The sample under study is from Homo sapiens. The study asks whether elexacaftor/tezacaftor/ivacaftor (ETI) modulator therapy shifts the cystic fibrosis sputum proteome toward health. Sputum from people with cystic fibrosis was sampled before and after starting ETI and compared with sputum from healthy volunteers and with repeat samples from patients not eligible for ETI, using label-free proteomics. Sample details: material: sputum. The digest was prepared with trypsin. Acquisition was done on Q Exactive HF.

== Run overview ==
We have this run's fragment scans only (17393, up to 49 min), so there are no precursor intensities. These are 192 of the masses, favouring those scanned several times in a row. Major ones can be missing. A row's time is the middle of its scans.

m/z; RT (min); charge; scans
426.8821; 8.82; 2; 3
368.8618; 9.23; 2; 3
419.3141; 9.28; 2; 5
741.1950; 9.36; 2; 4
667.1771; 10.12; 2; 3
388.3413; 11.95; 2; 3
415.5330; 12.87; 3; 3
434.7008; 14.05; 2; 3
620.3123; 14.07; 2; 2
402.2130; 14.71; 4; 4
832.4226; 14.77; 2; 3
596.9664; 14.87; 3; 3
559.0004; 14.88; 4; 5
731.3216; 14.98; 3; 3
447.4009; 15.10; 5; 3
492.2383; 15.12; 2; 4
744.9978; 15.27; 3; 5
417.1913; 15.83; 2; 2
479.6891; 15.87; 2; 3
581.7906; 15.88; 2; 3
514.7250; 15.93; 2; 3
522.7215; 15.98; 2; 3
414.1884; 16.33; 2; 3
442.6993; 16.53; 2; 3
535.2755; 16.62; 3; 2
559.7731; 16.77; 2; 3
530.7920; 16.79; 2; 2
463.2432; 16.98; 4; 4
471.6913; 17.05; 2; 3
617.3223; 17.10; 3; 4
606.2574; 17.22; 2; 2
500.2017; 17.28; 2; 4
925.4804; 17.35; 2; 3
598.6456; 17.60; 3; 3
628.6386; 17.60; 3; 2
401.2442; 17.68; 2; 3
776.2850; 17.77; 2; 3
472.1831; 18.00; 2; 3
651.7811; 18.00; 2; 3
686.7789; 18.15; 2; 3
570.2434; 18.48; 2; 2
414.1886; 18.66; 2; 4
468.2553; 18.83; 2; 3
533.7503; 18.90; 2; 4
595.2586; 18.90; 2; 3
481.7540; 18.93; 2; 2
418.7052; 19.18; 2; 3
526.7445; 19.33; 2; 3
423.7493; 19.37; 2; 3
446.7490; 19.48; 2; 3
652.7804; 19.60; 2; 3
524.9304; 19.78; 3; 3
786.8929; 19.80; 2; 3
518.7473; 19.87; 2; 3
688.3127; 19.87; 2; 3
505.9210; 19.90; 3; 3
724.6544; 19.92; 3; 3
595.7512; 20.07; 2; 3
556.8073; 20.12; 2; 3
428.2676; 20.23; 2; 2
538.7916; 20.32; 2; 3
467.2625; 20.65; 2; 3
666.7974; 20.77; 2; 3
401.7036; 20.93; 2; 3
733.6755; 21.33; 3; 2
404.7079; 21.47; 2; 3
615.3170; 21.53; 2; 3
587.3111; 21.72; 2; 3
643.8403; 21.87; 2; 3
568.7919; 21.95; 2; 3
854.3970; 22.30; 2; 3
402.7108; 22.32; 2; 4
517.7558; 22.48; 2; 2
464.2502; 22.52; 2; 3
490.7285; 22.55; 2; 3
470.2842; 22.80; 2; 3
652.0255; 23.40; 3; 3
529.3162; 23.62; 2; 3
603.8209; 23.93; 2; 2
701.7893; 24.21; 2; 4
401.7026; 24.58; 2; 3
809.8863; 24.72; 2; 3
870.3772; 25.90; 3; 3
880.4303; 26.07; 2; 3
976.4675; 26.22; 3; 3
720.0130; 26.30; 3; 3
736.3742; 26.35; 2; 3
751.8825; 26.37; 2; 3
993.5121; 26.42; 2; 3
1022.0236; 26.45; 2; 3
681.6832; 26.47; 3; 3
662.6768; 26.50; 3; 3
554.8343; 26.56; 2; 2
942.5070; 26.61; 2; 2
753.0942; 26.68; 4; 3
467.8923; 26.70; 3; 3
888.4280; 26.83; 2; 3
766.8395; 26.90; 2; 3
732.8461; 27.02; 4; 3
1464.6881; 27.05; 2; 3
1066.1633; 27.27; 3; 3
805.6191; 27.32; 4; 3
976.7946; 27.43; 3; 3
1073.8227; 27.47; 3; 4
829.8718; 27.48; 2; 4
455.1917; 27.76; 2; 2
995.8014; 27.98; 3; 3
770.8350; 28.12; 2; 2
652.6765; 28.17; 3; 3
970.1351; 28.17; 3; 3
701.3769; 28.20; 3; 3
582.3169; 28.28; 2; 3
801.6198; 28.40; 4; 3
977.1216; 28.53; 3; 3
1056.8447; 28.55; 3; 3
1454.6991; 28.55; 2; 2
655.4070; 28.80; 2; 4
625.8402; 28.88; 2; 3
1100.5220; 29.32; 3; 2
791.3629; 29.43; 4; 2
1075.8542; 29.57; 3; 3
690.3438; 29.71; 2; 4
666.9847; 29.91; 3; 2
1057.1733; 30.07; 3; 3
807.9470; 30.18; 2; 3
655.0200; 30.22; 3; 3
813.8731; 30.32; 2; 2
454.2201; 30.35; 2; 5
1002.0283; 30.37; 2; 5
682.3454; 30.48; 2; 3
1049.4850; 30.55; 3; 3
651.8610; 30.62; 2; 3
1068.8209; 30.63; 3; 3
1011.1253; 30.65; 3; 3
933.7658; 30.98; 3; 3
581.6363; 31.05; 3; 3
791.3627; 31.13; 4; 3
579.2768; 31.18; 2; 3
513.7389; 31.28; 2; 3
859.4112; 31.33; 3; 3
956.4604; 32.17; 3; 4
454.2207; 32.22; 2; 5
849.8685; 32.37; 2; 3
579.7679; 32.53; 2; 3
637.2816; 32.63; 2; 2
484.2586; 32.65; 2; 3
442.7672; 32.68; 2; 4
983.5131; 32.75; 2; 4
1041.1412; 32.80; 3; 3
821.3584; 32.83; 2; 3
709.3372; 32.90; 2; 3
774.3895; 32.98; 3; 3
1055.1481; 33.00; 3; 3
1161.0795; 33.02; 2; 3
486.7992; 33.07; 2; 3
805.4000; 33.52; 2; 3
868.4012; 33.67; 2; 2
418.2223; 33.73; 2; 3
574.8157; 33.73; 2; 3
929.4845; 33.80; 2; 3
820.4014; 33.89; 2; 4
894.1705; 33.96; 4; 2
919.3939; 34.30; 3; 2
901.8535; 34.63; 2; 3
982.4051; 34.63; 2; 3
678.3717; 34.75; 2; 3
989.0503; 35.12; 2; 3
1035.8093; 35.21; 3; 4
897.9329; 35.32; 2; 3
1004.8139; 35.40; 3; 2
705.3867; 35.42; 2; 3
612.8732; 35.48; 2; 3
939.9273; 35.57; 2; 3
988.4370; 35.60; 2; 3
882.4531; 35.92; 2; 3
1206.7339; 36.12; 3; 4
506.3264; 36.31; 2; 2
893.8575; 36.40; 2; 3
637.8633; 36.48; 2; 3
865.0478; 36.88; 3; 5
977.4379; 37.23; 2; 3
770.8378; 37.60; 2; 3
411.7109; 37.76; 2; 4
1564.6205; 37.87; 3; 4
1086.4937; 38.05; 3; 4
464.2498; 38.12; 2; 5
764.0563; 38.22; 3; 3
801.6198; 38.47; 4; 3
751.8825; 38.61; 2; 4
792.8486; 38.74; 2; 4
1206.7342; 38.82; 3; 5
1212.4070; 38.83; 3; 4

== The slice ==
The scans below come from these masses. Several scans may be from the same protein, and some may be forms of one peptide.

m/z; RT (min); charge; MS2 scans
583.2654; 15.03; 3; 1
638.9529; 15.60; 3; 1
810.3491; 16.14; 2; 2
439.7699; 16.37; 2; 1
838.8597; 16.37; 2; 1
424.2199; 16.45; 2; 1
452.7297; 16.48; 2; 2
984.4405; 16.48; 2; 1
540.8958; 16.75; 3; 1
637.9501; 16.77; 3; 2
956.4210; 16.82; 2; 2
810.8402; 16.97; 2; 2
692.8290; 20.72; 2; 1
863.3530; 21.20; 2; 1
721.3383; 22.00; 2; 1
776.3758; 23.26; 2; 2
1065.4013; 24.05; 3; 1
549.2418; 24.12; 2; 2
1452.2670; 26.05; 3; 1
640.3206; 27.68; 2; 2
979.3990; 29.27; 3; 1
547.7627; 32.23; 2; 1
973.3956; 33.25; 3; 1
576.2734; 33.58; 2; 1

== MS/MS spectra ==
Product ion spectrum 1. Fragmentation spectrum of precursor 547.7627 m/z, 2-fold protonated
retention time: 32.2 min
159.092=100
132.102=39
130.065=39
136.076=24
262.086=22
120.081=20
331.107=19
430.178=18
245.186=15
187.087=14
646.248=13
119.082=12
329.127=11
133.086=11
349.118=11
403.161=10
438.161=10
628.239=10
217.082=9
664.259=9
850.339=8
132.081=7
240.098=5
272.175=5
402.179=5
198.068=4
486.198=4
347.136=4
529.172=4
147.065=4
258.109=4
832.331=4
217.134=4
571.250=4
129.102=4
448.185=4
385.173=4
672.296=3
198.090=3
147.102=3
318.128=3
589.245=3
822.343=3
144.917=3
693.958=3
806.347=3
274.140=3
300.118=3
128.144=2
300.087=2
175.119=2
Putative peptide: TC[Carbamidomethyl]SVSEWII
Conf.: 0.99
Protein: Beta-microseminoprotein (MSMB, P08118)
Annotated peaks: 159.092 = W immonium | 132.102 = y1 | 262.086 = b2 | 331.107 = b3-18 | 430.178 = b4-18 | 245.186 = y2 | 646.248 = b6-18 | 329.127 = internal C[Carbamidomethyl]SV-18 | 349.118 = b3 | 403.161 = internal SEW | 217.082 = internal SE | 664.259 = b6 | 850.339 = b7 | 347.136 = internal C[Carbamidomethyl]SV | 832.331 = b7-18 | 448.185 = b4 | 822.343 = a7 | 274.140 = internal SVS

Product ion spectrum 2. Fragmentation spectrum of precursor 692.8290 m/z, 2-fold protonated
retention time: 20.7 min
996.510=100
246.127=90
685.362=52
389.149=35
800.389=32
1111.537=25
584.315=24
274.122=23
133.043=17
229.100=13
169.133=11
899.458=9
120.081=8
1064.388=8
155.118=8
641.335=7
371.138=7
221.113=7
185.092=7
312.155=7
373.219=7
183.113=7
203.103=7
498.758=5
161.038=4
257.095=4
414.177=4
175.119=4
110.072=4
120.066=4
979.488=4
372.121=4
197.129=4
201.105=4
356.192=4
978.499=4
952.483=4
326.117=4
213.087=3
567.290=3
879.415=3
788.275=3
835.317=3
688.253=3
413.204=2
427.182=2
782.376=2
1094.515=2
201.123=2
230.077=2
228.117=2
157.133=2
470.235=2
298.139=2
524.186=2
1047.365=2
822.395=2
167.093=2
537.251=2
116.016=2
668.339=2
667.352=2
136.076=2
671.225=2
Putative peptide: C[Carbamidomethyl]LDPVDTPNPTR
Conf.: 0.99
Protein: Antileukoproteinase (SLPI, P03973)
Annotated peaks: 996.510 = y9 | 246.127 = a2 | 685.362 = y6 | 389.149 = b3 | 800.389 = y7 | 1111.537 = y10 | 584.315 = y5 | 274.122 = b2 | 133.043 = a1 | 169.133 = internal PV-28 | 899.458 = y8 | 371.138 = b3-18 | 185.092 = internal DP-28 | 312.155 = internal DPV | 373.219 = y3 | 498.758 = y9^2 | 175.119 = y1 | 979.488 = y9-17 | 197.129 = internal PV | 356.192 = y3-17 | 978.499 = y9-18 | 213.087 = internal DP | 567.290 = y5-17 | 413.204 = internal PVDT | 427.182 = internal DPVD | 782.376 = y7-18 | 1094.515 = y10-17 | 470.235 = y4-17 | 668.339 = y6-17 | 667.352 = y6-18

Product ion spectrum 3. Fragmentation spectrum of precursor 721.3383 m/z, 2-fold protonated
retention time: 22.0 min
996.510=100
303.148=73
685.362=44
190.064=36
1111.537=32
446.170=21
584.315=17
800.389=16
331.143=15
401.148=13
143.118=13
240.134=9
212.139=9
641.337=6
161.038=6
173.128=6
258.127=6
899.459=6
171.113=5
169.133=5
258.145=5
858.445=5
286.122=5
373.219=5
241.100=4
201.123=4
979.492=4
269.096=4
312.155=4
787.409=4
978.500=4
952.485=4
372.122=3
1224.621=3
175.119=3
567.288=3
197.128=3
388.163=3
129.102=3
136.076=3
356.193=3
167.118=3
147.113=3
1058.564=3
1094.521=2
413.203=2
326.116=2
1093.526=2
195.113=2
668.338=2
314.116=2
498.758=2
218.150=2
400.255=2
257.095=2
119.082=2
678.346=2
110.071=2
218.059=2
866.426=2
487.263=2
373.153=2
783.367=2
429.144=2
Relative to scan 2, this peptide measures about 57.02 Da heavier. Recurring here: that scan's y3, y5, y6, y7, y8, y9, y9^2 and y10. Moved by the same mass: scan 2's b2 to 331.143, b3 to 446.170.
Putative peptide: [Carbamidomethyl]-C[Carbamidomethyl]LDPVDTPNPTR
Conf.: 0.75
Protein: Antileukoproteinase (SLPI, P03973), if the peptide is right
Annotated peaks: 996.510 = y9 | 303.148 = a2 | 685.362 = y6 | 190.064 = a1 | 1111.537 = y10 | 446.170 = b3 | 584.315 = y5 | 800.389 = y7 | 331.143 = b2 | 899.459 = y8 | 169.133 = internal PV-28 | 373.219 = y3 | 979.492 = y9-17 | 312.155 = internal DPV | 978.500 = y9-18 | 1224.621 = y11 | 175.119 = y1 | 567.288 = y5-17 | 197.128 = internal PV | 356.193 = y3-17 | 1094.521 = y10-17 | 413.203 = internal PVDT | 1093.526 = y10-18 | 668.338 = y6-17 | 498.758 = y9^2 | 218.059 = b1 | 487.263 = y4 | 783.367 = y7-17

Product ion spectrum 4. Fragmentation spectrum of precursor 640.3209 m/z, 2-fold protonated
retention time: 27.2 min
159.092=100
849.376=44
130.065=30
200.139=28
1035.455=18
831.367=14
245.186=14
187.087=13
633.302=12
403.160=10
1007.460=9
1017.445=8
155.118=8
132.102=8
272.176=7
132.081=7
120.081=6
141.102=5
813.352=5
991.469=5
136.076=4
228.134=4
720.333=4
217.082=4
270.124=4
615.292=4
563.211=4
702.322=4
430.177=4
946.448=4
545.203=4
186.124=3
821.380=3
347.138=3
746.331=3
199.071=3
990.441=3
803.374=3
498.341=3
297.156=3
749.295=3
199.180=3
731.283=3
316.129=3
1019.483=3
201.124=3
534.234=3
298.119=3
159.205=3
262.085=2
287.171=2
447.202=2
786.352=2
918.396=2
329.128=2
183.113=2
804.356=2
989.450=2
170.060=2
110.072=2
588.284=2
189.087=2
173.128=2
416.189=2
Relative to scan 1, this peptide measures about 185.12 Da heavier. Recurring here: scan 1's y1 and y2. Moved by the same mass: that scan's b2 to 447.202 (b3 here), b3 to 534.234 (b4 here), b4 to 633.302 (b5 here), b6 to 849.376 (b7 here), b7 to 1035.455 (b8 here).
Putative peptide: [Carbamidomethyl]-KTC[Carbamidomethyl]SVSEWII
Conf.: 0.85
Protein: Beta-microseminoprotein (MSMB, P08118)
Annotated peaks: 159.092 = W immonium | 849.376 = b7 | 1035.455 = b8 | 831.367 = b7-18 | 245.186 = y2 | 633.302 = b5 | 403.160 = internal SEW | 1007.460 = a8 | 1017.445 = b8-18 | 132.102 = y1 | 720.333 = b6 | 217.082 = internal SE | 615.292 = b5-18 | 702.322 = b6-18 | 430.177 = b3-17 | 186.124 = b1 | 821.380 = a7 | 347.138 = internal C[Carbamidomethyl]SV | 199.071 = internal SE-18 | 316.129 = internal EW | 534.234 = b4 | 298.119 = internal EW-18 | 262.085 = internal TC[Carbamidomethyl] | 287.171 = b2 | 447.202 = b3 | 329.128 = internal C[Carbamidomethyl]SV-18 | 189.087 = internal SE-28 | 416.189 = b7-18^2

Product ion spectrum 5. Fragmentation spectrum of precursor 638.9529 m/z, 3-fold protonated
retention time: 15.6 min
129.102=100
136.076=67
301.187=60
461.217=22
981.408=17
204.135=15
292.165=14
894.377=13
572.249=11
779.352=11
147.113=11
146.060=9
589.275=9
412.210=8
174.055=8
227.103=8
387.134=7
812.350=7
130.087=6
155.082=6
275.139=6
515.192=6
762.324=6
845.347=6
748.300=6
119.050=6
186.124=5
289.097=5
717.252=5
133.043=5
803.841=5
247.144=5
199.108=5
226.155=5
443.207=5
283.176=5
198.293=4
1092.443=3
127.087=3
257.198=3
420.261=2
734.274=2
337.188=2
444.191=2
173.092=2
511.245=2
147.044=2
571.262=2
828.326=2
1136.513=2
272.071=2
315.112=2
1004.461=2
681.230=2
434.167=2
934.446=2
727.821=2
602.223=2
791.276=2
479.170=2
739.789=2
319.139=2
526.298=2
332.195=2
Putative peptide: YKKPEC[Carbamidomethyl]QSDW[Trp->Kynurenin]QC[Carbamidomethyl]PGK
Conf.: 0.90
Protein: Antileukoproteinase (SLPI, P03973)
Annotated peaks: 129.102 = y1-18 | 136.076 = Y immonium | 301.187 = y3 | 461.217 = y4 | 981.408 = y8 | 204.135 = y2 | 292.165 = b2 | 894.377 = y7 | 572.249 = y5-17 | 779.352 = y6 | 147.113 = y1 | 589.275 = y5 | 227.103 = internal PE | 387.134 = internal PEC[Carbamidomethyl] | 812.350 = y13^2 | 130.087 = y1-17 | 155.082 = internal PG | 275.139 = b2-17 | 515.192 = internal PEC[Carbamidomethyl]Q | 762.324 = y6-17 | 748.300 = y12^2 | 186.124 = y2-18 | 289.097 = internal C[Carbamidomethyl]Q | 717.252 = internal PEC[Carbamidomethyl]QSD | 133.043 = C(cam) immonium | 803.841 = y13-17^2 | 199.108 = internal PE-28 | 226.155 = internal KP | 443.207 = y4-18 | 283.176 = y3-18 | 1092.443 = y9-17 | 127.087 = internal PG-28 | 257.198 = internal KK | 420.261 = b3 | 444.191 = y4-17 | 511.245 = b8^2 | 1136.513 = b9 | 315.112 = internal C[Carbamidomethyl]PG | 434.167 = internal DW[Trp->Kynurenin]Q | 934.446 = b7 | 727.821 = b11^2 | 602.223 = internal PEC[Carbamidomethyl]QS | 479.170 = internal W[Trp->Kynurenin]QC[Carbamidomethyl] | 739.789 = y12-17^2 | 319.139 = internal W[Trp->Kynurenin]Q

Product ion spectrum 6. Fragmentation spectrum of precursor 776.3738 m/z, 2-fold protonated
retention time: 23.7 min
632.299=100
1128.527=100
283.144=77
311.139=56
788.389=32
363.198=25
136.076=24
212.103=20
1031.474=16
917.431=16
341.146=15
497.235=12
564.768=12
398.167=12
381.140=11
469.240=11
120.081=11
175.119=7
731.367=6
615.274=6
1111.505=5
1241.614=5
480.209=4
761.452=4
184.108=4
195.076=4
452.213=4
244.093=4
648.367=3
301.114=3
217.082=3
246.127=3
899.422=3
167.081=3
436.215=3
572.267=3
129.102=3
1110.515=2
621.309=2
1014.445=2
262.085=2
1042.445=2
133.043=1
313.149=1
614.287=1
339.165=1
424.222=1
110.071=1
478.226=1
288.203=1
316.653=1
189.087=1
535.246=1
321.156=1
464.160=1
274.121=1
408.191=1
Putative peptide: YFIPNEGVPGDSTR
Conf.: 0.99
Protein: Beta-microseminoprotein (MSMB, P08118)
Annotated peaks: 632.299 = y6 | 1128.527 = y11 | 283.144 = a2 | 311.139 = b2 | 788.389 = y8 | 363.198 = y3 | 136.076 = Y immonium | 212.103 = internal PN | 1031.474 = y10 | 917.431 = y9 | 341.146 = internal PNE | 497.235 = internal PNEGV | 564.768 = y11^2 | 398.167 = internal PNEG | 120.081 = F immonium | 175.119 = y1 | 731.367 = y7 | 615.274 = y6-17 | 1111.505 = y11-17 | 1241.614 = y12 | 184.108 = internal PN-28 | 244.093 = internal NE | 301.114 = internal NEG | 899.422 = y9-18 | 1110.515 = y11-18 | 621.309 = y12^2 | 1014.445 = y10-17 | 614.287 = y6-18 | 424.222 = b3 | 478.226 = y4 | 189.087 = internal ST | 535.246 = y5

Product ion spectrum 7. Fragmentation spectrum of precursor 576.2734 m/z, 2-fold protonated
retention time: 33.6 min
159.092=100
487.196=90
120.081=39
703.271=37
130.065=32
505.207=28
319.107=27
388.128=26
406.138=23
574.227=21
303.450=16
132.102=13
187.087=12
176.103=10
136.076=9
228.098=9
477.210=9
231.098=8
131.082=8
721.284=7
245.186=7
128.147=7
Compared with scan 1, the neutral mass is about 57.02 Da heavier. The peaks in common include that scan's y1 and y2. Shifted by that mass: scan 1's b2 to 319.107, b3 to 406.138, b4 to 505.207, b6 to 721.284.
Putative peptide: [Carbamidomethyl]-TC[Carbamidomethyl]SVSEWII
Conf.: 0.90
Protein: Beta-microseminoprotein (MSMB, P08118)
Annotated peaks: 159.092 = W immonium | 487.196 = b4-18 | 703.271 = b6-18 | 505.207 = b4 | 319.107 = b2 | 388.128 = b3-18 | 406.138 = b3 | 574.227 = b5-18 | 132.102 = y1 | 477.210 = a4 | 131.082 = a1 | 721.284 = b6 | 245.186 = y2

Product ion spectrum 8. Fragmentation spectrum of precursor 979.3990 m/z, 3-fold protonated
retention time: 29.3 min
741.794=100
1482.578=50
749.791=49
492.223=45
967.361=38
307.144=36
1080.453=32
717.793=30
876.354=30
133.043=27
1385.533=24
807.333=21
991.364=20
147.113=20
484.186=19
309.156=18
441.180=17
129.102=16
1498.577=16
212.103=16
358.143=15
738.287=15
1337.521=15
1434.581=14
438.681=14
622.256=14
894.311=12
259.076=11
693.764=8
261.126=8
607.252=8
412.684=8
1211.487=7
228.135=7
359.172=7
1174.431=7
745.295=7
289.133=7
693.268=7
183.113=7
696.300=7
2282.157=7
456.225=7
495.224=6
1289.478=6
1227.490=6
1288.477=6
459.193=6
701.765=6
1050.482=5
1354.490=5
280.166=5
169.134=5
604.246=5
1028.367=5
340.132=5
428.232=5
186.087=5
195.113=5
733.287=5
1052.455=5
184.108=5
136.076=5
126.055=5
Putative peptide: none found

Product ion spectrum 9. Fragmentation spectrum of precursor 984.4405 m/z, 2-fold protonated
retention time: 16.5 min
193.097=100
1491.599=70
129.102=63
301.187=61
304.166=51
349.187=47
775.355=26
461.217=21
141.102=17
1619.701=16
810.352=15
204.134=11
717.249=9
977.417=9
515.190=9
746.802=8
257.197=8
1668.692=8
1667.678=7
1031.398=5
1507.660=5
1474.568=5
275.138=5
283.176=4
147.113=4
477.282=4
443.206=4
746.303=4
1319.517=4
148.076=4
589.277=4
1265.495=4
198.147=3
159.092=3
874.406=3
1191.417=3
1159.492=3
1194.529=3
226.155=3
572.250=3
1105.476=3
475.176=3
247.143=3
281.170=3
Relative to scan 5, this peptide measures about 53.03 Da heavier. Recurring here: that scan's y1, y2, y3, y4 and y5.
Putative peptide: [Carbamidomethyl]-YKKPEC[Carbamidomethyl]QSDWQC[Carbamidomethyl]PGK
Conf.: 0.85
Protein: Antileukoproteinase (SLPI, P03973)
Annotated peaks: 193.097 = a1 | 1491.599 = y12 | 129.102 = y1-18 | 301.187 = y3 | 349.187 = b2 | 775.355 = y6 | 461.217 = y4 | 1619.701 = y13 | 810.352 = y13^2 | 204.134 = y2 | 717.249 = internal PEC[Carbamidomethyl]QSD | 977.417 = y8 | 515.190 = internal PEC[Carbamidomethyl]Q | 257.197 = internal KK | 1507.660 = b11 | 1474.568 = y12-17 | 283.176 = y3-18 | 147.113 = y1 | 477.282 = b3 | 443.206 = y4-18 | 746.303 = y12^2 | 589.277 = y5 | 1265.495 = y10 | 159.092 = W immonium | 874.406 = y14^2 | 226.155 = internal KP | 572.250 = y5-17 | 1105.476 = y9 | 475.176 = internal WQC[Carbamidomethyl]

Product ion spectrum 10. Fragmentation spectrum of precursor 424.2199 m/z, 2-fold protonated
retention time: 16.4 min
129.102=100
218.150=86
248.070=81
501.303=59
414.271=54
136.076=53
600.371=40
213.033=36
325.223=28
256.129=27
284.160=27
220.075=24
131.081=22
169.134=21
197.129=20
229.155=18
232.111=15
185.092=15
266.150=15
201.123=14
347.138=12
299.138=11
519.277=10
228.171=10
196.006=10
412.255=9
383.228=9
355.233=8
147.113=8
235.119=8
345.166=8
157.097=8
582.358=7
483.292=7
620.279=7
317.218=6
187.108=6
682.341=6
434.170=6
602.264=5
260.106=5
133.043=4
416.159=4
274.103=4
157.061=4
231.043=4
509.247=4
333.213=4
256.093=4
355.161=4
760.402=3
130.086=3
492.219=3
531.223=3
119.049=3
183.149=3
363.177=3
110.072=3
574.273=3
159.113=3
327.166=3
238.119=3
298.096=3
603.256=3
Putative peptide: SC[Carbamidomethyl]VSPVKA
Conf.: 0.99
Protein: Antileukoproteinase (SLPI, P03973)
Annotated peaks: 218.150 = y2 | 248.070 = b2 | 501.303 = y5 | 414.271 = y4 | 600.371 = y6 | 325.223 = internal PVK | 284.160 = internal VSP | 220.075 = a2 | 169.134 = internal PV-28 | 197.129 = internal PV | 232.111 = internal C[Carbamidomethyl]V-28 | 185.092 = internal SP | 266.150 = internal VSP-18 | 201.123 = y2-17 | 347.138 = b3 | 228.171 = internal VK | 412.255 = internal SPVK | 383.228 = internal VSPV | 157.097 = internal SP-28 | 582.358 = y6-18 | 483.292 = y5-18 | 317.218 = y3 | 187.108 = internal VS | 434.170 = b4 | 260.106 = internal C[Carbamidomethyl]V | 133.043 = C(cam) immonium | 416.159 = b4-18 | 760.402 = y7 | 531.223 = b5 | 159.113 = internal VS-28

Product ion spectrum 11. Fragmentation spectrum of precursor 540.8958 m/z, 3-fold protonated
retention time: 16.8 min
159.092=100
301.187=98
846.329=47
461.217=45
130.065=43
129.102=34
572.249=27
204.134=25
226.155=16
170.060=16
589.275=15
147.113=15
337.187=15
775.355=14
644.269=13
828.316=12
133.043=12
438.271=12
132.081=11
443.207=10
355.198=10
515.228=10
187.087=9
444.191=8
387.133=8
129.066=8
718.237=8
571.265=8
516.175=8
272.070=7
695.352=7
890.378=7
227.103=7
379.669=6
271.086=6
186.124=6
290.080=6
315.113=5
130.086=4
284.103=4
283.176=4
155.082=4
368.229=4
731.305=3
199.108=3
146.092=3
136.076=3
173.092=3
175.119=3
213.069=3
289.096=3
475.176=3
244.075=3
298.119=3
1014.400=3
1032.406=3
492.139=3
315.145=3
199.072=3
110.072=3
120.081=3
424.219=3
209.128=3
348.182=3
Compared with scan 9, this peptide measures about 347.20 Da lighter. Shared peaks include scan 9's y1, y2, y3, y4, y5 and y6.
Putative peptide: KPEC[Carbamidomethyl]Q[Deamidated]SDWQC[Carbamidomethyl]PGK
Conf.: 0.99
Protein: Antileukoproteinase (SLPI, P03973)
Annotated peaks: 159.092 = W immonium | 301.187 = y3 | 846.329 = b7 | 461.217 = y4 | 129.102 = y1-18 | 572.249 = y5-17 | 204.134 = y2 | 226.155 = b2 | 589.275 = y5 | 147.113 = y1 | 337.187 = b3-18 | 775.355 = y6 | 644.269 = b5 | 828.316 = b7-18 | 133.043 = C(cam) immonium | 443.207 = y4-18 | 355.198 = b3 | 515.228 = b4 | 444.191 = y4-17 | 387.133 = internal PEC[Carbamidomethyl] | 718.237 = internal PEC[Carbamidomethyl]Q[Deamidated]SD | 516.175 = internal PEC[Carbamidomethyl]Q[Deamidated] | 272.070 = internal EC[Carbamidomethyl]-18 | 890.378 = y7 | 227.103 = internal PE | 379.669 = y6-17^2 | 186.124 = y2-18 | 290.080 = internal EC[Carbamidomethyl] | 315.113 = internal C[Carbamidomethyl]PG | 130.086 = y1-17 | 283.176 = y3-18 | 155.082 = internal PG | 731.305 = b6 | 199.108 = internal PE-28 | 289.096 = internal QC[Carbamidomethyl] | 475.176 = internal WQC[Carbamidomethyl] | 1014.400 = b8-18 | 1032.406 = b8 | 492.139 = internal C[Carbamidomethyl]Q[Deamidated]SD | 315.145 = internal WQ | 209.128 = b2-17

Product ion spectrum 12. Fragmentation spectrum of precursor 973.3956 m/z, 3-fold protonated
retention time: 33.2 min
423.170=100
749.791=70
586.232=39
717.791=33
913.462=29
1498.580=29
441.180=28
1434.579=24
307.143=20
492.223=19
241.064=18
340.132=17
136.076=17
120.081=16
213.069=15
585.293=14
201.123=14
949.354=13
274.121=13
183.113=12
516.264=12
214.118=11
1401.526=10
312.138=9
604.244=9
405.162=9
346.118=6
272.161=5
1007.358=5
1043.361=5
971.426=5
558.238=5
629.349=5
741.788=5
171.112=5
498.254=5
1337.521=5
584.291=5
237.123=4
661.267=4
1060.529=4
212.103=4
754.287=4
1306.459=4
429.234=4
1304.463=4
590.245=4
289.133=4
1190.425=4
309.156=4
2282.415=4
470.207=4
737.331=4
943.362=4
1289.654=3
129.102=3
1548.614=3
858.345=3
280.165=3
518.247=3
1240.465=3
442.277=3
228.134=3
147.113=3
Putative peptide: C[Pyro-carbamidomethyl]PVTYGQC[Carbamidomethyl]LMLNPPNFC[Carbamidomethyl]EM[Oxidation]DGQC[Carbamidomethyl]K
Conf.: 0.75
Protein: Antileukoproteinase (SLPI, P03973), if the peptide is right
Annotated peaks: 423.170 = b4-18 | 749.791 = y12^2 | 586.232 = b5-18 | 717.791 = y12-64^2 | 1498.580 = y12 | 441.180 = b4 | 1434.579 = y12-64 | 307.143 = y2 | 492.223 = y4 | 241.064 = b2 | 340.132 = b3 | 136.076 = Y immonium | 120.081 = F immonium | 213.069 = a2 | 201.123 = internal VT | 949.354 = b8 | 274.121 = internal C[Carbamidomethyl]L | 183.113 = internal VT-18 | 1401.526 = y11 | 312.138 = a3 | 604.244 = b5 | 405.162 = internal C[Carbamidomethyl]LM | 346.118 = internal GQC[Carbamidomethyl] | 1043.361 = y8 | 1337.521 = y11-64 | 661.267 = b6 | 212.103 = internal NP | 754.287 = y6 | 1304.463 = y10 | 289.133 = y2-18 | 1190.425 = y9 | 309.156 = internal NPP | 129.102 = y1-18 | 1548.614 = y13-64 | 518.247 = internal C[Carbamidomethyl]LML | 1240.465 = y10-64 | 228.134 = internal LN | 147.113 = y1

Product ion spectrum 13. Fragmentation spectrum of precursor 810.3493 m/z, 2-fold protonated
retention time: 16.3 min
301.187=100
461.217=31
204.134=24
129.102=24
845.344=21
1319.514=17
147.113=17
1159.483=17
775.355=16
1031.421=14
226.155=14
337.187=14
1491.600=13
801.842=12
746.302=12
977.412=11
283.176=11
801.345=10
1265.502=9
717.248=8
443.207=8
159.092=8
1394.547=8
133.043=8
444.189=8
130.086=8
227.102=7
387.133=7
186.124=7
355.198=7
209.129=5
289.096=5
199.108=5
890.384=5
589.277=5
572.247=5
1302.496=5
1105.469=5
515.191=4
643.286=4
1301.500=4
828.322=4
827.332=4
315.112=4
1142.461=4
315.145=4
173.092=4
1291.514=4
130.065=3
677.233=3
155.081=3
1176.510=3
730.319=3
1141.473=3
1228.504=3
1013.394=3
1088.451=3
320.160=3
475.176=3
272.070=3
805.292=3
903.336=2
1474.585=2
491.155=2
Against scan 11, the neutral mass is about 0.98 Da lighter. Shared peaks include that scan's b3, y1, y2, y3, y4, y5, y6 and y7. Shifted by that mass: that scan's b5 to 643.286, b6 to 730.319, b7 to 845.344, b8 to 1031.421.
Putative peptide: KPEC[Carbamidomethyl]QSDWQC[Carbamidomethyl]PGK
Conf.: 0.99
Protein: Antileukoproteinase (SLPI, P03973)
Annotated peaks: 301.187 = y3 | 461.217 = y4 | 204.134 = y2 | 129.102 = y1-18 | 845.344 = b7 | 1319.514 = b10 | 147.113 = y1 | 1159.483 = b9 | 775.355 = y6 | 1031.421 = b8 | 226.155 = b2 | 337.187 = b3-18 | 1491.600 = y12 | 801.842 = parent-17^2 | 746.302 = y12^2 | 977.412 = y8 | 283.176 = y3-18 | 801.345 = parent-18^2 | 1265.502 = y10 | 717.248 = internal PEC[Carbamidomethyl]QSD | 443.207 = y4-18 | 159.092 = W immonium | 1394.547 = y11 | 133.043 = C(cam) immonium | 444.189 = y4-17 | 130.086 = y1-17 | 227.102 = internal PE | 387.133 = internal PEC[Carbamidomethyl] | 186.124 = y2-18 | 355.198 = b3 | 209.129 = b2-17 | 289.096 = internal C[Carbamidomethyl]Q | 199.108 = internal PE-28 | 890.384 = y7 | 589.277 = y5 | 572.247 = y5-17 | 1302.496 = b10-17 | 1105.469 = y9 | 515.191 = internal PEC[Carbamidomethyl]Q | 643.286 = b5 | 1301.500 = b10-18 | 828.322 = b7-17 | 827.332 = b7-18 | 315.112 = internal C[Carbamidomethyl]PG | 1142.461 = b9-17 | 315.145 = internal WQ | 1291.514 = a10 | 155.081 = internal PG | 730.319 = b6 | 1141.473 = b9-18 | 1088.451 = y9-17 | 475.176 = internal WQC[Carbamidomethyl] | 491.155 = internal C[Carbamidomethyl]QSD

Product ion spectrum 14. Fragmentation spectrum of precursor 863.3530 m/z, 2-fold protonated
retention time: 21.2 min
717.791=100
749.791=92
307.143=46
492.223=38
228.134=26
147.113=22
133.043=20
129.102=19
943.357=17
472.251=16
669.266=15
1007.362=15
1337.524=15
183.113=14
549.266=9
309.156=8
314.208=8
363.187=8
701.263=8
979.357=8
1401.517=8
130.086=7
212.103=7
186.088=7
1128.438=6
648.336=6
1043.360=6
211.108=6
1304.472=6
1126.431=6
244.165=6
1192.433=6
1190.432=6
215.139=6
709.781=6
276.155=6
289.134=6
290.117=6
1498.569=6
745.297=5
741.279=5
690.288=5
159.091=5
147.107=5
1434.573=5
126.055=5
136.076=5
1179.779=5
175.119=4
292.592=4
Putative peptide: LNPPNFC[Carbamidomethyl]EM[Oxidation]DGQC[Carbamidomethyl]K
Conf.: 0.99
Protein: Antileukoproteinase (SLPI, P03973)
Annotated peaks: 717.791 = y12-64^2 | 749.791 = y12^2 | 307.143 = y2 | 492.223 = y4 | 228.134 = b2 | 147.113 = y1 | 133.043 = C(cam) immonium | 129.102 = y1-18 | 669.266 = y11-64^2 | 1337.524 = y11-64 | 309.156 = internal NPP | 701.263 = y11^2 | 979.357 = y8-64 | 1401.517 = y11 | 130.086 = y1-17 | 212.103 = internal NP | 186.088 = internal GQ | 1043.360 = y8 | 211.108 = b2-17 | 1304.472 = y10 | 1126.431 = y9-64 | 1190.432 = y9 | 289.134 = y2-18 | 290.117 = y2-17 | 1498.569 = y12 | 745.297 = internal PPNFC[Carbamidomethyl]E | 741.279 = y12-17^2 | 690.288 = y6-64 | 1434.573 = y12-64

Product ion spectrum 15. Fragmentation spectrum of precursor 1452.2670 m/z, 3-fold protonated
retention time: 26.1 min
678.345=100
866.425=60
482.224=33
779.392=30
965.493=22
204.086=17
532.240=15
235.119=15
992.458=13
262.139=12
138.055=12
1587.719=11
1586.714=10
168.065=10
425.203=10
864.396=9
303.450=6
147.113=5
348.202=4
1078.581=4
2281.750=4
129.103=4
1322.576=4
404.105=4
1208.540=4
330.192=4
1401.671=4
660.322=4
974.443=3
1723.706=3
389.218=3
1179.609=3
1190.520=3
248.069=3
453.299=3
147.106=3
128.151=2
Putative peptide: HPINSEWQTDNC[Carbamidomethyl]ETC[Carbamidomethyl]TC[Carbamidomethyl]YETEISC[Carbamidomethyl]C[Carbamidomethyl]TLVSTPVGYDK
Conf.: 0.90
Protein: Beta-microseminoprotein (MSMB, P08118)
Annotated peaks: 678.345 = y6 | 866.425 = y8 | 482.224 = y4 | 779.392 = y7 | 965.493 = y9 | 532.240 = internal PVGYD | 235.119 = b2 | 992.458 = b8 | 262.139 = y2 | 1587.719 = y14 13C | 1586.714 = y14 | 425.203 = y3 | 864.396 = b7 | 147.113 = y1 | 348.202 = b3 | 1078.581 = y10 | 129.103 = y1-18 | 1322.576 = b11 | 1208.540 = b10 | 330.192 = b3-18 | 974.443 = b8-18 | 1190.520 = b10-18 | 248.069 = internal SC[Carbamidomethyl]

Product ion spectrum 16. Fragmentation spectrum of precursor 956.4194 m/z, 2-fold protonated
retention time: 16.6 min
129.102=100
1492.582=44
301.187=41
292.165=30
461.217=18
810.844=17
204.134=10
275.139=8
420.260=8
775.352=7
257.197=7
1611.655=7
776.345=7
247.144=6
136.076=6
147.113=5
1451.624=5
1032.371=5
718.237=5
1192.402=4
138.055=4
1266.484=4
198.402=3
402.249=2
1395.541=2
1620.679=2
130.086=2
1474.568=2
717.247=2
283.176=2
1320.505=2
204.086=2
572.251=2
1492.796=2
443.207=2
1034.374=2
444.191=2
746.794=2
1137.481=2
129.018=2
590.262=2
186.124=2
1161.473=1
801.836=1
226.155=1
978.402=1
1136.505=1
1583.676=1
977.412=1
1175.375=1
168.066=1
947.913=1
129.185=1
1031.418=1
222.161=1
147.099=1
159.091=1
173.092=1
Against scan 9, this peptide measures about 56.04 Da lighter. The peaks in common include that scan's y1, y2, y3 and y4. Moved by the same mass: scan 9's b11 to 1451.624.
Putative peptide: YKKPEC[Carbamidomethyl]QSDWQ[Deamidated]C[Carbamidomethyl]PGK
Conf.: 0.90
Alternatives: YKKPEC[Carbamidomethyl]Q[Deamidated]SDWQC[Carbamidomethyl]PGK (0.05)
The fragments leave the site open.
Protein: Antileukoproteinase (SLPI, P03973)
Annotated peaks, assuming the first: 129.102 = y1-18 | 1492.582 = y12 | 301.187 = y3 | 292.165 = b2 | 461.217 = y4 | 810.844 = y13^2 | 204.134 = y2 | 275.139 = b2-17 | 420.260 = b3 | 257.197 = internal KK | 1611.655 = b12 | 776.345 = y6 | 136.076 = Y immonium | 147.113 = y1 | 1451.624 = b11 | 1266.484 = y10 | 402.249 = b3-18 | 1395.541 = y11 | 1620.679 = y13 | 130.086 = y1-17 | 1474.568 = y12-18 | 717.247 = internal PEC[Carbamidomethyl]QSD | 283.176 = y3-18 | 443.207 = y4-18 | 444.191 = y4-17 | 746.794 = y12^2 | 590.262 = y5 | 186.124 = y2-18 | 801.836 = y13-18^2 | 226.155 = internal KP | 978.402 = y8 | 1136.505 = b9 | 947.913 = parent-17^2 | 159.091 = W immonium

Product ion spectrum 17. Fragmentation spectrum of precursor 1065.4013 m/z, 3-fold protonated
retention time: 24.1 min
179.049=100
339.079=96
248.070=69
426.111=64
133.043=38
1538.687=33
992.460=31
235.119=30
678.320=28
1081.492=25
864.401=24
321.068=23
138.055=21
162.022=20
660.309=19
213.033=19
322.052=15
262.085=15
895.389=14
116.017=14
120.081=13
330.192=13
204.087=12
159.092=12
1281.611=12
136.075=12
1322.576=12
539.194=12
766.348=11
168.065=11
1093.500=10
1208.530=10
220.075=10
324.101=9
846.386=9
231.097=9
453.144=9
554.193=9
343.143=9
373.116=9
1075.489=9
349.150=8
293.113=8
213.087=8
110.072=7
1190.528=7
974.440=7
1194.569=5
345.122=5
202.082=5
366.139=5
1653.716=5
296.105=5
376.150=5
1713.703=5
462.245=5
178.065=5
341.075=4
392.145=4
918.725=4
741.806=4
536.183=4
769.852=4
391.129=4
Compared with scan 15, this peptide measures about 1160.60 Da lighter. Shared peaks include that scan's b2, b7, b8, b10 and b11. Shifted by that mass: scan 15's y14 to 426.111 (y3 here).
Putative peptide: HPINSEWQTDNC[Carbamidomethyl]ETC[Carbamidomethyl]TC[Carbamidomethyl]YETEISC[Carbamidomethyl]C[Carbamidomethyl]
Conf.: 0.99
Protein: Beta-microseminoprotein (MSMB, P08118)
Annotated peaks: 179.049 = y1 | 339.079 = y2 | 248.070 = internal SC[Carbamidomethyl] | 426.111 = y3 | 133.043 = C(cam) immonium | 992.460 = b8 | 235.119 = b2 | 678.320 = b6 | 864.401 = b7 | 321.068 = y2-18 | 660.309 = b6-18 | 262.085 = internal TC[Carbamidomethyl] | 330.192 = b3-18 | 159.092 = W immonium | 136.075 = Y immonium | 1322.576 = b11 | 539.194 = y4 | 1093.500 = b9 | 1208.530 = b10 | 220.075 = internal SC[Carbamidomethyl]-28 | 324.101 = internal C[Carbamidomethyl]Y | 846.386 = b7-18 | 231.097 = internal ET | 453.144 = internal C[Carbamidomethyl]YE | 554.193 = internal TC[Carbamidomethyl]YE | 373.116 = internal C[Carbamidomethyl]ET-18 | 1075.489 = b9-18 | 293.113 = internal YE | 213.087 = internal ET-18 | 110.072 = H immonium | 1190.528 = b10-18 | 974.440 = b8-18 | 202.082 = internal NS | 296.105 = internal C[Carbamidomethyl]Y-28 | 462.245 = b4 | 741.806 = b12^2 | 391.129 = internal C[Carbamidomethyl]ET

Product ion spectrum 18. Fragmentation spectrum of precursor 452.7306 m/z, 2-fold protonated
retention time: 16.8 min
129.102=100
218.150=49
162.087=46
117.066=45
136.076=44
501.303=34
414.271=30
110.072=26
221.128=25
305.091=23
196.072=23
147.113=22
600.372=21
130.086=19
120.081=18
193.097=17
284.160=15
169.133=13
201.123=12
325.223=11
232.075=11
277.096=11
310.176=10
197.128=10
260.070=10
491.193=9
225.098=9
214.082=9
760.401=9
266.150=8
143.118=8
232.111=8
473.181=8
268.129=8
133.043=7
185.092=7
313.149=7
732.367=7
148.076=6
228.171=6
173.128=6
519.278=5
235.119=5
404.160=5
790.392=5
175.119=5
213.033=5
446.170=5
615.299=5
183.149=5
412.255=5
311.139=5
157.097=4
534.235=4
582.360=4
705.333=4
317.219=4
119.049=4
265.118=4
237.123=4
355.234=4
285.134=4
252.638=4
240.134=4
Against scan 10, the neutral mass is about 57.02 Da heavier. Recurring here: scan 10's y2, y3, y4, y5, y6 and y7. Moved by the same mass: scan 10's b2 to 305.091, b3 to 404.160, b4 to 491.193.
Putative peptide: [Carbamidomethyl]-SC[Carbamidomethyl]VSPVKA
Conf.: 0.85
Protein: Antileukoproteinase (SLPI, P03973)
Annotated peaks: 218.150 = y2 | 117.066 = a1 | 501.303 = y5 | 414.271 = y4 | 305.091 = b2 | 600.372 = y6 | 284.160 = internal VSP | 201.123 = y2-17 | 325.223 = internal PVK | 277.096 = a2 | 491.193 = b4 | 760.401 = y7 | 266.150 = internal VSP-18 | 473.181 = b4-18 | 133.043 = C(cam) immonium | 404.160 = b3 | 412.255 = internal SPVK | 582.360 = y6-18 | 317.219 = y3

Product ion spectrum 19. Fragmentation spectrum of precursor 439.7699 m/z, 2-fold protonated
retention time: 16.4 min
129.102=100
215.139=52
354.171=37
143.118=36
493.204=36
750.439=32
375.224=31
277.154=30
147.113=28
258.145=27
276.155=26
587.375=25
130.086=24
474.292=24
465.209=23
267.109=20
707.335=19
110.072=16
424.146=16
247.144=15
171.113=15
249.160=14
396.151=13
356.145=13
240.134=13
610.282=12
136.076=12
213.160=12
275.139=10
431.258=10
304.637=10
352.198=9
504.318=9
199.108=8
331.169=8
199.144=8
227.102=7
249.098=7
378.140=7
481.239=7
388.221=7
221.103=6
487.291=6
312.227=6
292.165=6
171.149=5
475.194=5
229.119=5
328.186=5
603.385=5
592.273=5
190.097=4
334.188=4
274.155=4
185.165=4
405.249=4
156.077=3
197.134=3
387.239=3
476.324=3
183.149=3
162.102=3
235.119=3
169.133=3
Putative peptide: KYIVVEK
Conf.: 0.99
Protein: Beta-microseminoprotein (MSMB, P08118)
Annotated peaks: 129.102 = y1-18 | 750.439 = y6 | 375.224 = y3 | 147.113 = y1 | 258.145 = y2-18 | 276.155 = y2 | 587.375 = y5 | 130.086 = y1-17 | 474.292 = y4 | 136.076 = Y immonium | 275.139 = b2-17 | 431.258 = parent-17^2 | 504.318 = b4 | 388.221 = b3-17 | 487.291 = b4-17 | 312.227 = internal IVV | 292.165 = b2 | 328.186 = internal VVE | 603.385 = b5 | 274.155 = b2-18 | 405.249 = b3 | 387.239 = b3-18 | 476.324 = a4

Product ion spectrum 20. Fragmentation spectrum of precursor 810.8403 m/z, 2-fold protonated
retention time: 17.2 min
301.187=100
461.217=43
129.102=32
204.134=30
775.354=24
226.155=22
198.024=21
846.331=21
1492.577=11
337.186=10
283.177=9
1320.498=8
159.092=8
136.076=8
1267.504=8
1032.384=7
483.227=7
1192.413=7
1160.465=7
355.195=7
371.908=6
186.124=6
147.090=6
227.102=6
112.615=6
Same neutral mass as scan 11, in a different charge state and at about the same time. Recurring here: scan 11's b2, b3, b7, y2, y3, y4 and y6.
Putative peptide: KPEC[Carbamidomethyl]Q[Deamidated]SDWQC[Carbamidomethyl]PGK
Conf.: 0.95
Protein: Antileukoproteinase (SLPI, P03973)
Annotated peaks: 301.187 = y3 | 461.217 = y4 | 129.102 = y1-18 | 204.134 = y2 | 775.354 = y6 | 226.155 = b2 | 846.331 = b7 | 1492.577 = y12 | 337.186 = b3-18 | 283.177 = y3-18 | 1320.498 = b10 | 159.092 = W immonium | 1160.465 = b9 | 355.195 = b3 | 186.124 = y2-18 | 227.102 = internal PE

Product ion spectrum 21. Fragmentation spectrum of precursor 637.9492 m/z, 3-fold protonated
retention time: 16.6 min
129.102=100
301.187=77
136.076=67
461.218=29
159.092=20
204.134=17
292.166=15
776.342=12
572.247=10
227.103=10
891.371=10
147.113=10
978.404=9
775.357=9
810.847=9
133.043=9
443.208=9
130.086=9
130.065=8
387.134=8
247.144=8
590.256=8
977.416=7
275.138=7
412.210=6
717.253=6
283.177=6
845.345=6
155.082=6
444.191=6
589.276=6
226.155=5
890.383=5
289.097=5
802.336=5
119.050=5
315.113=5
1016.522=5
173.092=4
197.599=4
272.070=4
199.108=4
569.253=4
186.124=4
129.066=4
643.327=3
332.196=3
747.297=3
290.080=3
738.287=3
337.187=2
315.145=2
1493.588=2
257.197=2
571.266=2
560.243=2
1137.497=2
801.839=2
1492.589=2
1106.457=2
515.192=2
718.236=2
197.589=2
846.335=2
Same neutral mass as scan 16, in a different charge state and at about the same time. A modification may sit on another residue here, which would move the fragments between the two sites. The peaks in common include that scan's b2, y1, y2, y3, y4, y12 and y13^2.
Putative peptide: YKKPEC[Carbamidomethyl]Q[Deamidated]SDWQC[Carbamidomethyl]PGK
Conf.: 0.98
Protein: Antileukoproteinase (SLPI, P03973)
Annotated peaks: 129.102 = y1-18 | 301.187 = y3 | 136.076 = Y immonium | 461.218 = y4 | 159.092 = W immonium | 204.134 = y2 | 292.166 = b2 | 572.247 = y5-17 | 227.103 = internal PE | 147.113 = y1 | 775.357 = y6 | 810.847 = y13^2 | 133.043 = C(cam) immonium | 443.208 = y4-18 | 130.086 = y1-17 | 387.134 = internal PEC[Carbamidomethyl] | 977.416 = y8 | 275.138 = b2-17 | 283.177 = y3-18 | 155.082 = internal PG | 444.191 = y4-17 | 589.276 = y5 | 226.155 = internal KP | 890.383 = y7 | 289.097 = internal QC[Carbamidomethyl] | 802.336 = y13-17^2 | 315.113 = internal C[Carbamidomethyl]PG | 272.070 = internal EC[Carbamidomethyl]-18 | 199.108 = internal PE-28 | 569.253 = b9^2 | 186.124 = y2-18 | 290.080 = internal EC[Carbamidomethyl] | 738.287 = y12-17^2 | 315.145 = internal WQ | 1493.588 = y12 13C | 257.197 = internal KK | 560.243 = b9-18^2 | 1137.497 = b9 | 801.839 = y13-18^2 | 1492.589 = y12 | 1106.457 = y9 | 718.236 = internal PEC[Carbamidomethyl]Q[Deamidated]SD

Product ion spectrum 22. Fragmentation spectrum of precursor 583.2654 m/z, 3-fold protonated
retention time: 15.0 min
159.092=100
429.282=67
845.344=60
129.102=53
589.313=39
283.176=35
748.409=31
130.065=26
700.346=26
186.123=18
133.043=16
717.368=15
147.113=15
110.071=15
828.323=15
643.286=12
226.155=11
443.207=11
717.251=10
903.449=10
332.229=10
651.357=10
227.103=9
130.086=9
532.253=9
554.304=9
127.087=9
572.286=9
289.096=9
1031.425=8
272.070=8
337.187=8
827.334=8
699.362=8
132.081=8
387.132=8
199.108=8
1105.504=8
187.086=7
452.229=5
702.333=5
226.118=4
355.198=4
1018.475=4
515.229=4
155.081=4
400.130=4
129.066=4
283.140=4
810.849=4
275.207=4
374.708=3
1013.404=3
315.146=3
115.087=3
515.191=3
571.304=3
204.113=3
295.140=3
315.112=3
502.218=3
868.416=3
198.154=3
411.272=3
Compared with scan 13, this peptide measures about 128.09 Da heavier. Recurring here: that scan's b2, b3, b5, b7, b8 and y1. Shifted by that mass: that scan's y2 to 332.229 (y3 here), y3 to 429.282 (y4 here), y4 to 589.313 (y5 here), y5 to 717.368 (y6 here), y6 to 903.449 (y7 here).
Putative peptide: KPEC[Carbamidomethyl]QSDWQC[Carbamidomethyl]PGKK
Conf.: 0.99
Protein: Antileukoproteinase (SLPI, P03973)
Annotated peaks: 159.092 = W immonium | 429.282 = y4 | 845.344 = b7 | 129.102 = y1-18 | 589.313 = y5 | 283.176 = internal PGK | 700.346 = y6-17 | 186.123 = internal GK | 133.043 = C(cam) immonium | 717.368 = y6 | 147.113 = y1 | 828.323 = b7-17 | 643.286 = b5 | 226.155 = b2 | 443.207 = internal C[Carbamidomethyl]PGK | 717.251 = internal PEC[Carbamidomethyl]QSD | 903.449 = y7 | 332.229 = y3 | 227.103 = internal PE | 130.086 = y1-17 | 127.087 = internal PG-28 | 572.286 = y5-17 | 289.096 = internal C[Carbamidomethyl]Q | 1031.425 = b8 | 337.187 = b3-18 | 827.334 = b7-18 | 387.132 = internal PEC[Carbamidomethyl] | 199.108 = internal PE-28 | 1105.504 = y9 | 452.229 = y7^2 | 355.198 = b3 | 1018.475 = y8 | 515.229 = b4 | 155.081 = internal PG | 275.207 = y2 | 1013.404 = b8-18 | 315.146 = internal WQ | 515.191 = internal PEC[Carbamidomethyl]Q | 315.112 = internal C[Carbamidomethyl]PG | 411.272 = y4-18

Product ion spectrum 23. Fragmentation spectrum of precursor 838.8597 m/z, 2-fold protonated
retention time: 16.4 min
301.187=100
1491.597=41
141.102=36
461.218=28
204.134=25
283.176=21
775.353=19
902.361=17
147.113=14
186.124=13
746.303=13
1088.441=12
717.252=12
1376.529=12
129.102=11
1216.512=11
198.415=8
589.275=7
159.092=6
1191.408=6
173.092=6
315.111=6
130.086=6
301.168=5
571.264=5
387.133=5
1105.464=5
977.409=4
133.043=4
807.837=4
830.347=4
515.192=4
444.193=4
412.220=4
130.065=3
Compared with scan 13, the neutral mass is about 57.02 Da heavier. The peaks in common include that scan's y3, y4, y5, y6, y8, y9, y12 and y12^2. Shifted by that mass: that scan's b2 to 283.176, b3 to 412.220, b7 to 902.361, b8 to 1088.441, b9 to 1216.512.
Putative peptide: [Carbamidomethyl]-KPEC[Carbamidomethyl]QSDWQC[Carbamidomethyl]PGK
Conf.: 0.85
Alternatives: K[Carbamidomethyl]PEC[Carbamidomethyl]QSDWQC[Carbamidomethyl]PGK (0.05)
The fragments leave the site open.
Protein: Antileukoproteinase (SLPI, P03973)
Annotated peaks, assuming the first: 301.187 = y3 | 1491.597 = y12 | 461.218 = y4 | 204.134 = y2 | 283.176 = b2 | 775.353 = y6 | 902.361 = b7 | 147.113 = y1 | 186.124 = b1 | 746.303 = y12^2 | 1088.441 = b8 | 717.252 = internal PEC[Carbamidomethyl]QSD | 1376.529 = b10 | 129.102 = y1-18 | 1216.512 = b9 | 589.275 = y5 | 159.092 = W immonium | 315.111 = internal C[Carbamidomethyl]PG | 130.086 = y1-17 | 387.133 = internal PEC[Carbamidomethyl] | 1105.464 = y9 | 977.409 = y8 | 133.043 = C(cam) immonium | 830.347 = parent-17^2 | 515.192 = internal PEC[Carbamidomethyl]Q | 444.193 = y4-17 | 412.220 = b3

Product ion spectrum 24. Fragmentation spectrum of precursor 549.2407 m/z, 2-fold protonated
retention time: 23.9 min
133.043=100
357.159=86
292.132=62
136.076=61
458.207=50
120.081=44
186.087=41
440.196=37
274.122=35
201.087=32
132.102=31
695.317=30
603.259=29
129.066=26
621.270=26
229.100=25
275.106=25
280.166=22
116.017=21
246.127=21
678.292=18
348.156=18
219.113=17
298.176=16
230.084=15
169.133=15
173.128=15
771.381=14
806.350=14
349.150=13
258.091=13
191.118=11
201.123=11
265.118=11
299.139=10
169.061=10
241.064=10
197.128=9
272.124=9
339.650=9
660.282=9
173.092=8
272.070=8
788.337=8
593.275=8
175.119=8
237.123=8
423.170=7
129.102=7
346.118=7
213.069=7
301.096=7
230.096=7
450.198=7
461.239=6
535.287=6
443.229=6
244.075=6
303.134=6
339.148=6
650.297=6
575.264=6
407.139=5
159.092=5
Putative peptide: C[Carbamidomethyl]PVTYGQC[Carbamidomethyl]L
Conf.: 0.99
Protein: Antileukoproteinase (SLPI, P03973)
Annotated peaks: 133.043 = a1 | 357.159 = b3 | 292.132 = y2 | 136.076 = Y immonium | 458.207 = b4 | 186.087 = internal GQ | 440.196 = b4-18 | 274.122 = y2-18 | 132.102 = y1 | 603.259 = b5-18 | 621.270 = b5 | 280.166 = internal PVT-18 | 678.292 = b6 | 298.176 = internal PVT | 169.133 = internal PV-28 | 173.128 = internal VT-28 | 806.350 = b7 | 349.150 = internal YGQ | 258.091 = b2 | 201.123 = internal VT | 265.118 = internal TY | 197.128 = internal PV | 660.282 = b6-18 | 788.337 = b7-18 | 593.275 = a5 | 237.123 = internal TY-28 | 346.118 = internal GQC[Carbamidomethyl] | 230.096 = a2 | 450.198 = internal TYGQ | 461.239 = internal PVTY | 339.148 = b3-18 | 650.297 = a6

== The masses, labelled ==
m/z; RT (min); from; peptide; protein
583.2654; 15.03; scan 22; KPEC[Carbamidomethyl]QSDWQC[Carbamidomethyl]PGKK; SLPI
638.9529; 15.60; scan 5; YKKPEC[Carbamidomethyl]QSDW[Trp->Kynurenin]QC[Carbamidomethyl]PGK; SLPI
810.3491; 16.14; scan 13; KPEC[Carbamidomethyl]QSDWQC[Carbamidomethyl]PGK; SLPI
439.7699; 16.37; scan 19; KYIVVEK; MSMB
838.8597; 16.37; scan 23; [Carbamidomethyl]-KPEC[Carbamidomethyl]QSDWQC[Carbamidomethyl]PGK (site uncertain); SLPI
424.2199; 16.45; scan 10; SC[Carbamidomethyl]VSPVKA; SLPI
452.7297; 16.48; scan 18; [Carbamidomethyl]-SC[Carbamidomethyl]VSPVKA; SLPI
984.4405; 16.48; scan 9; [Carbamidomethyl]-YKKPEC[Carbamidomethyl]QSDWQC[Carbamidomethyl]PGK; SLPI
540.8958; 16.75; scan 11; KPEC[Carbamidomethyl]Q[Deamidated]SDWQC[Carbamidomethyl]PGK; SLPI
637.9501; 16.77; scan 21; YKKPEC[Carbamidomethyl]Q[Deamidated]SDWQC[Carbamidomethyl]PGK; SLPI
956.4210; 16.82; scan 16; YKKPEC[Carbamidomethyl]QSDWQ[Deamidated]C[Carbamidomethyl]PGK (site uncertain); SLPI
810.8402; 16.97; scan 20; KPEC[Carbamidomethyl]Q[Deamidated]SDWQC[Carbamidomethyl]PGK; SLPI
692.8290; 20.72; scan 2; C[Carbamidomethyl]LDPVDTPNPTR; SLPI
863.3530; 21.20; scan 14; LNPPNFC[Carbamidomethyl]EM[Oxidation]DGQC[Carbamidomethyl]K; SLPI
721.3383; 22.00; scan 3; [Carbamidomethyl]-C[Carbamidomethyl]LDPVDTPNPTR (uncertain); SLPI, if the peptide is right
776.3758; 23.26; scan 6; YFIPNEGVPGDSTR; MSMB
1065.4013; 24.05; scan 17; HPINSEWQTDNC[Carbamidomethyl]ETC[Carbamidomethyl]TC[Carbamidomethyl]YETEISC[Carbamidomethyl]C[Carbamidomethyl]; MSMB
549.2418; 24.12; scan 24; C[Carbamidomethyl]PVTYGQC[Carbamidomethyl]L; SLPI
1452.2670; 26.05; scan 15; HPINSEWQTDNC[Carbamidomethyl]ETC[Carbamidomethyl]TC[Carbamidomethyl]YETEISC[Carbamidomethyl]C[Carbamidomethyl]TLVSTPVGYDK; MSMB
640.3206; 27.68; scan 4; [Carbamidomethyl]-KTC[Carbamidomethyl]SVSEWII; MSMB
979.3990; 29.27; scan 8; unassigned; -
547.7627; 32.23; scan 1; TC[Carbamidomethyl]SVSEWII; MSMB
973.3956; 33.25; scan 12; C[Pyro-carbamidomethyl]PVTYGQC[Carbamidomethyl]LMLNPPNFC[Carbamidomethyl]EM[Oxidation]DGQC[Carbamidomethyl]K (uncertain); SLPI, if the peptide is right
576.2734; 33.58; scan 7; [Carbamidomethyl]-TC[Carbamidomethyl]SVSEWII; MSMB

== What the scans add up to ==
- Scans 1, 4, 6, 7, 15, 17 and 19: 6 peptides of Beta-microseminoprotein (MSMB, P08118). These scans cover residues 23-36, 46-81, 94-100 and 105-114 of its 114 residues.
- Scans 2, 5, 9, 10, 11, 13, 14, 16, 18, 20, 21, 22, 23 and 24: 7 peptides of Antileukoproteinase (SLPI, P03973). These scans cover residues 46-61, 72-83, 89-97, 99-112 and 125-132 of its 132 residues. Scans 3 and 12 may belong here too.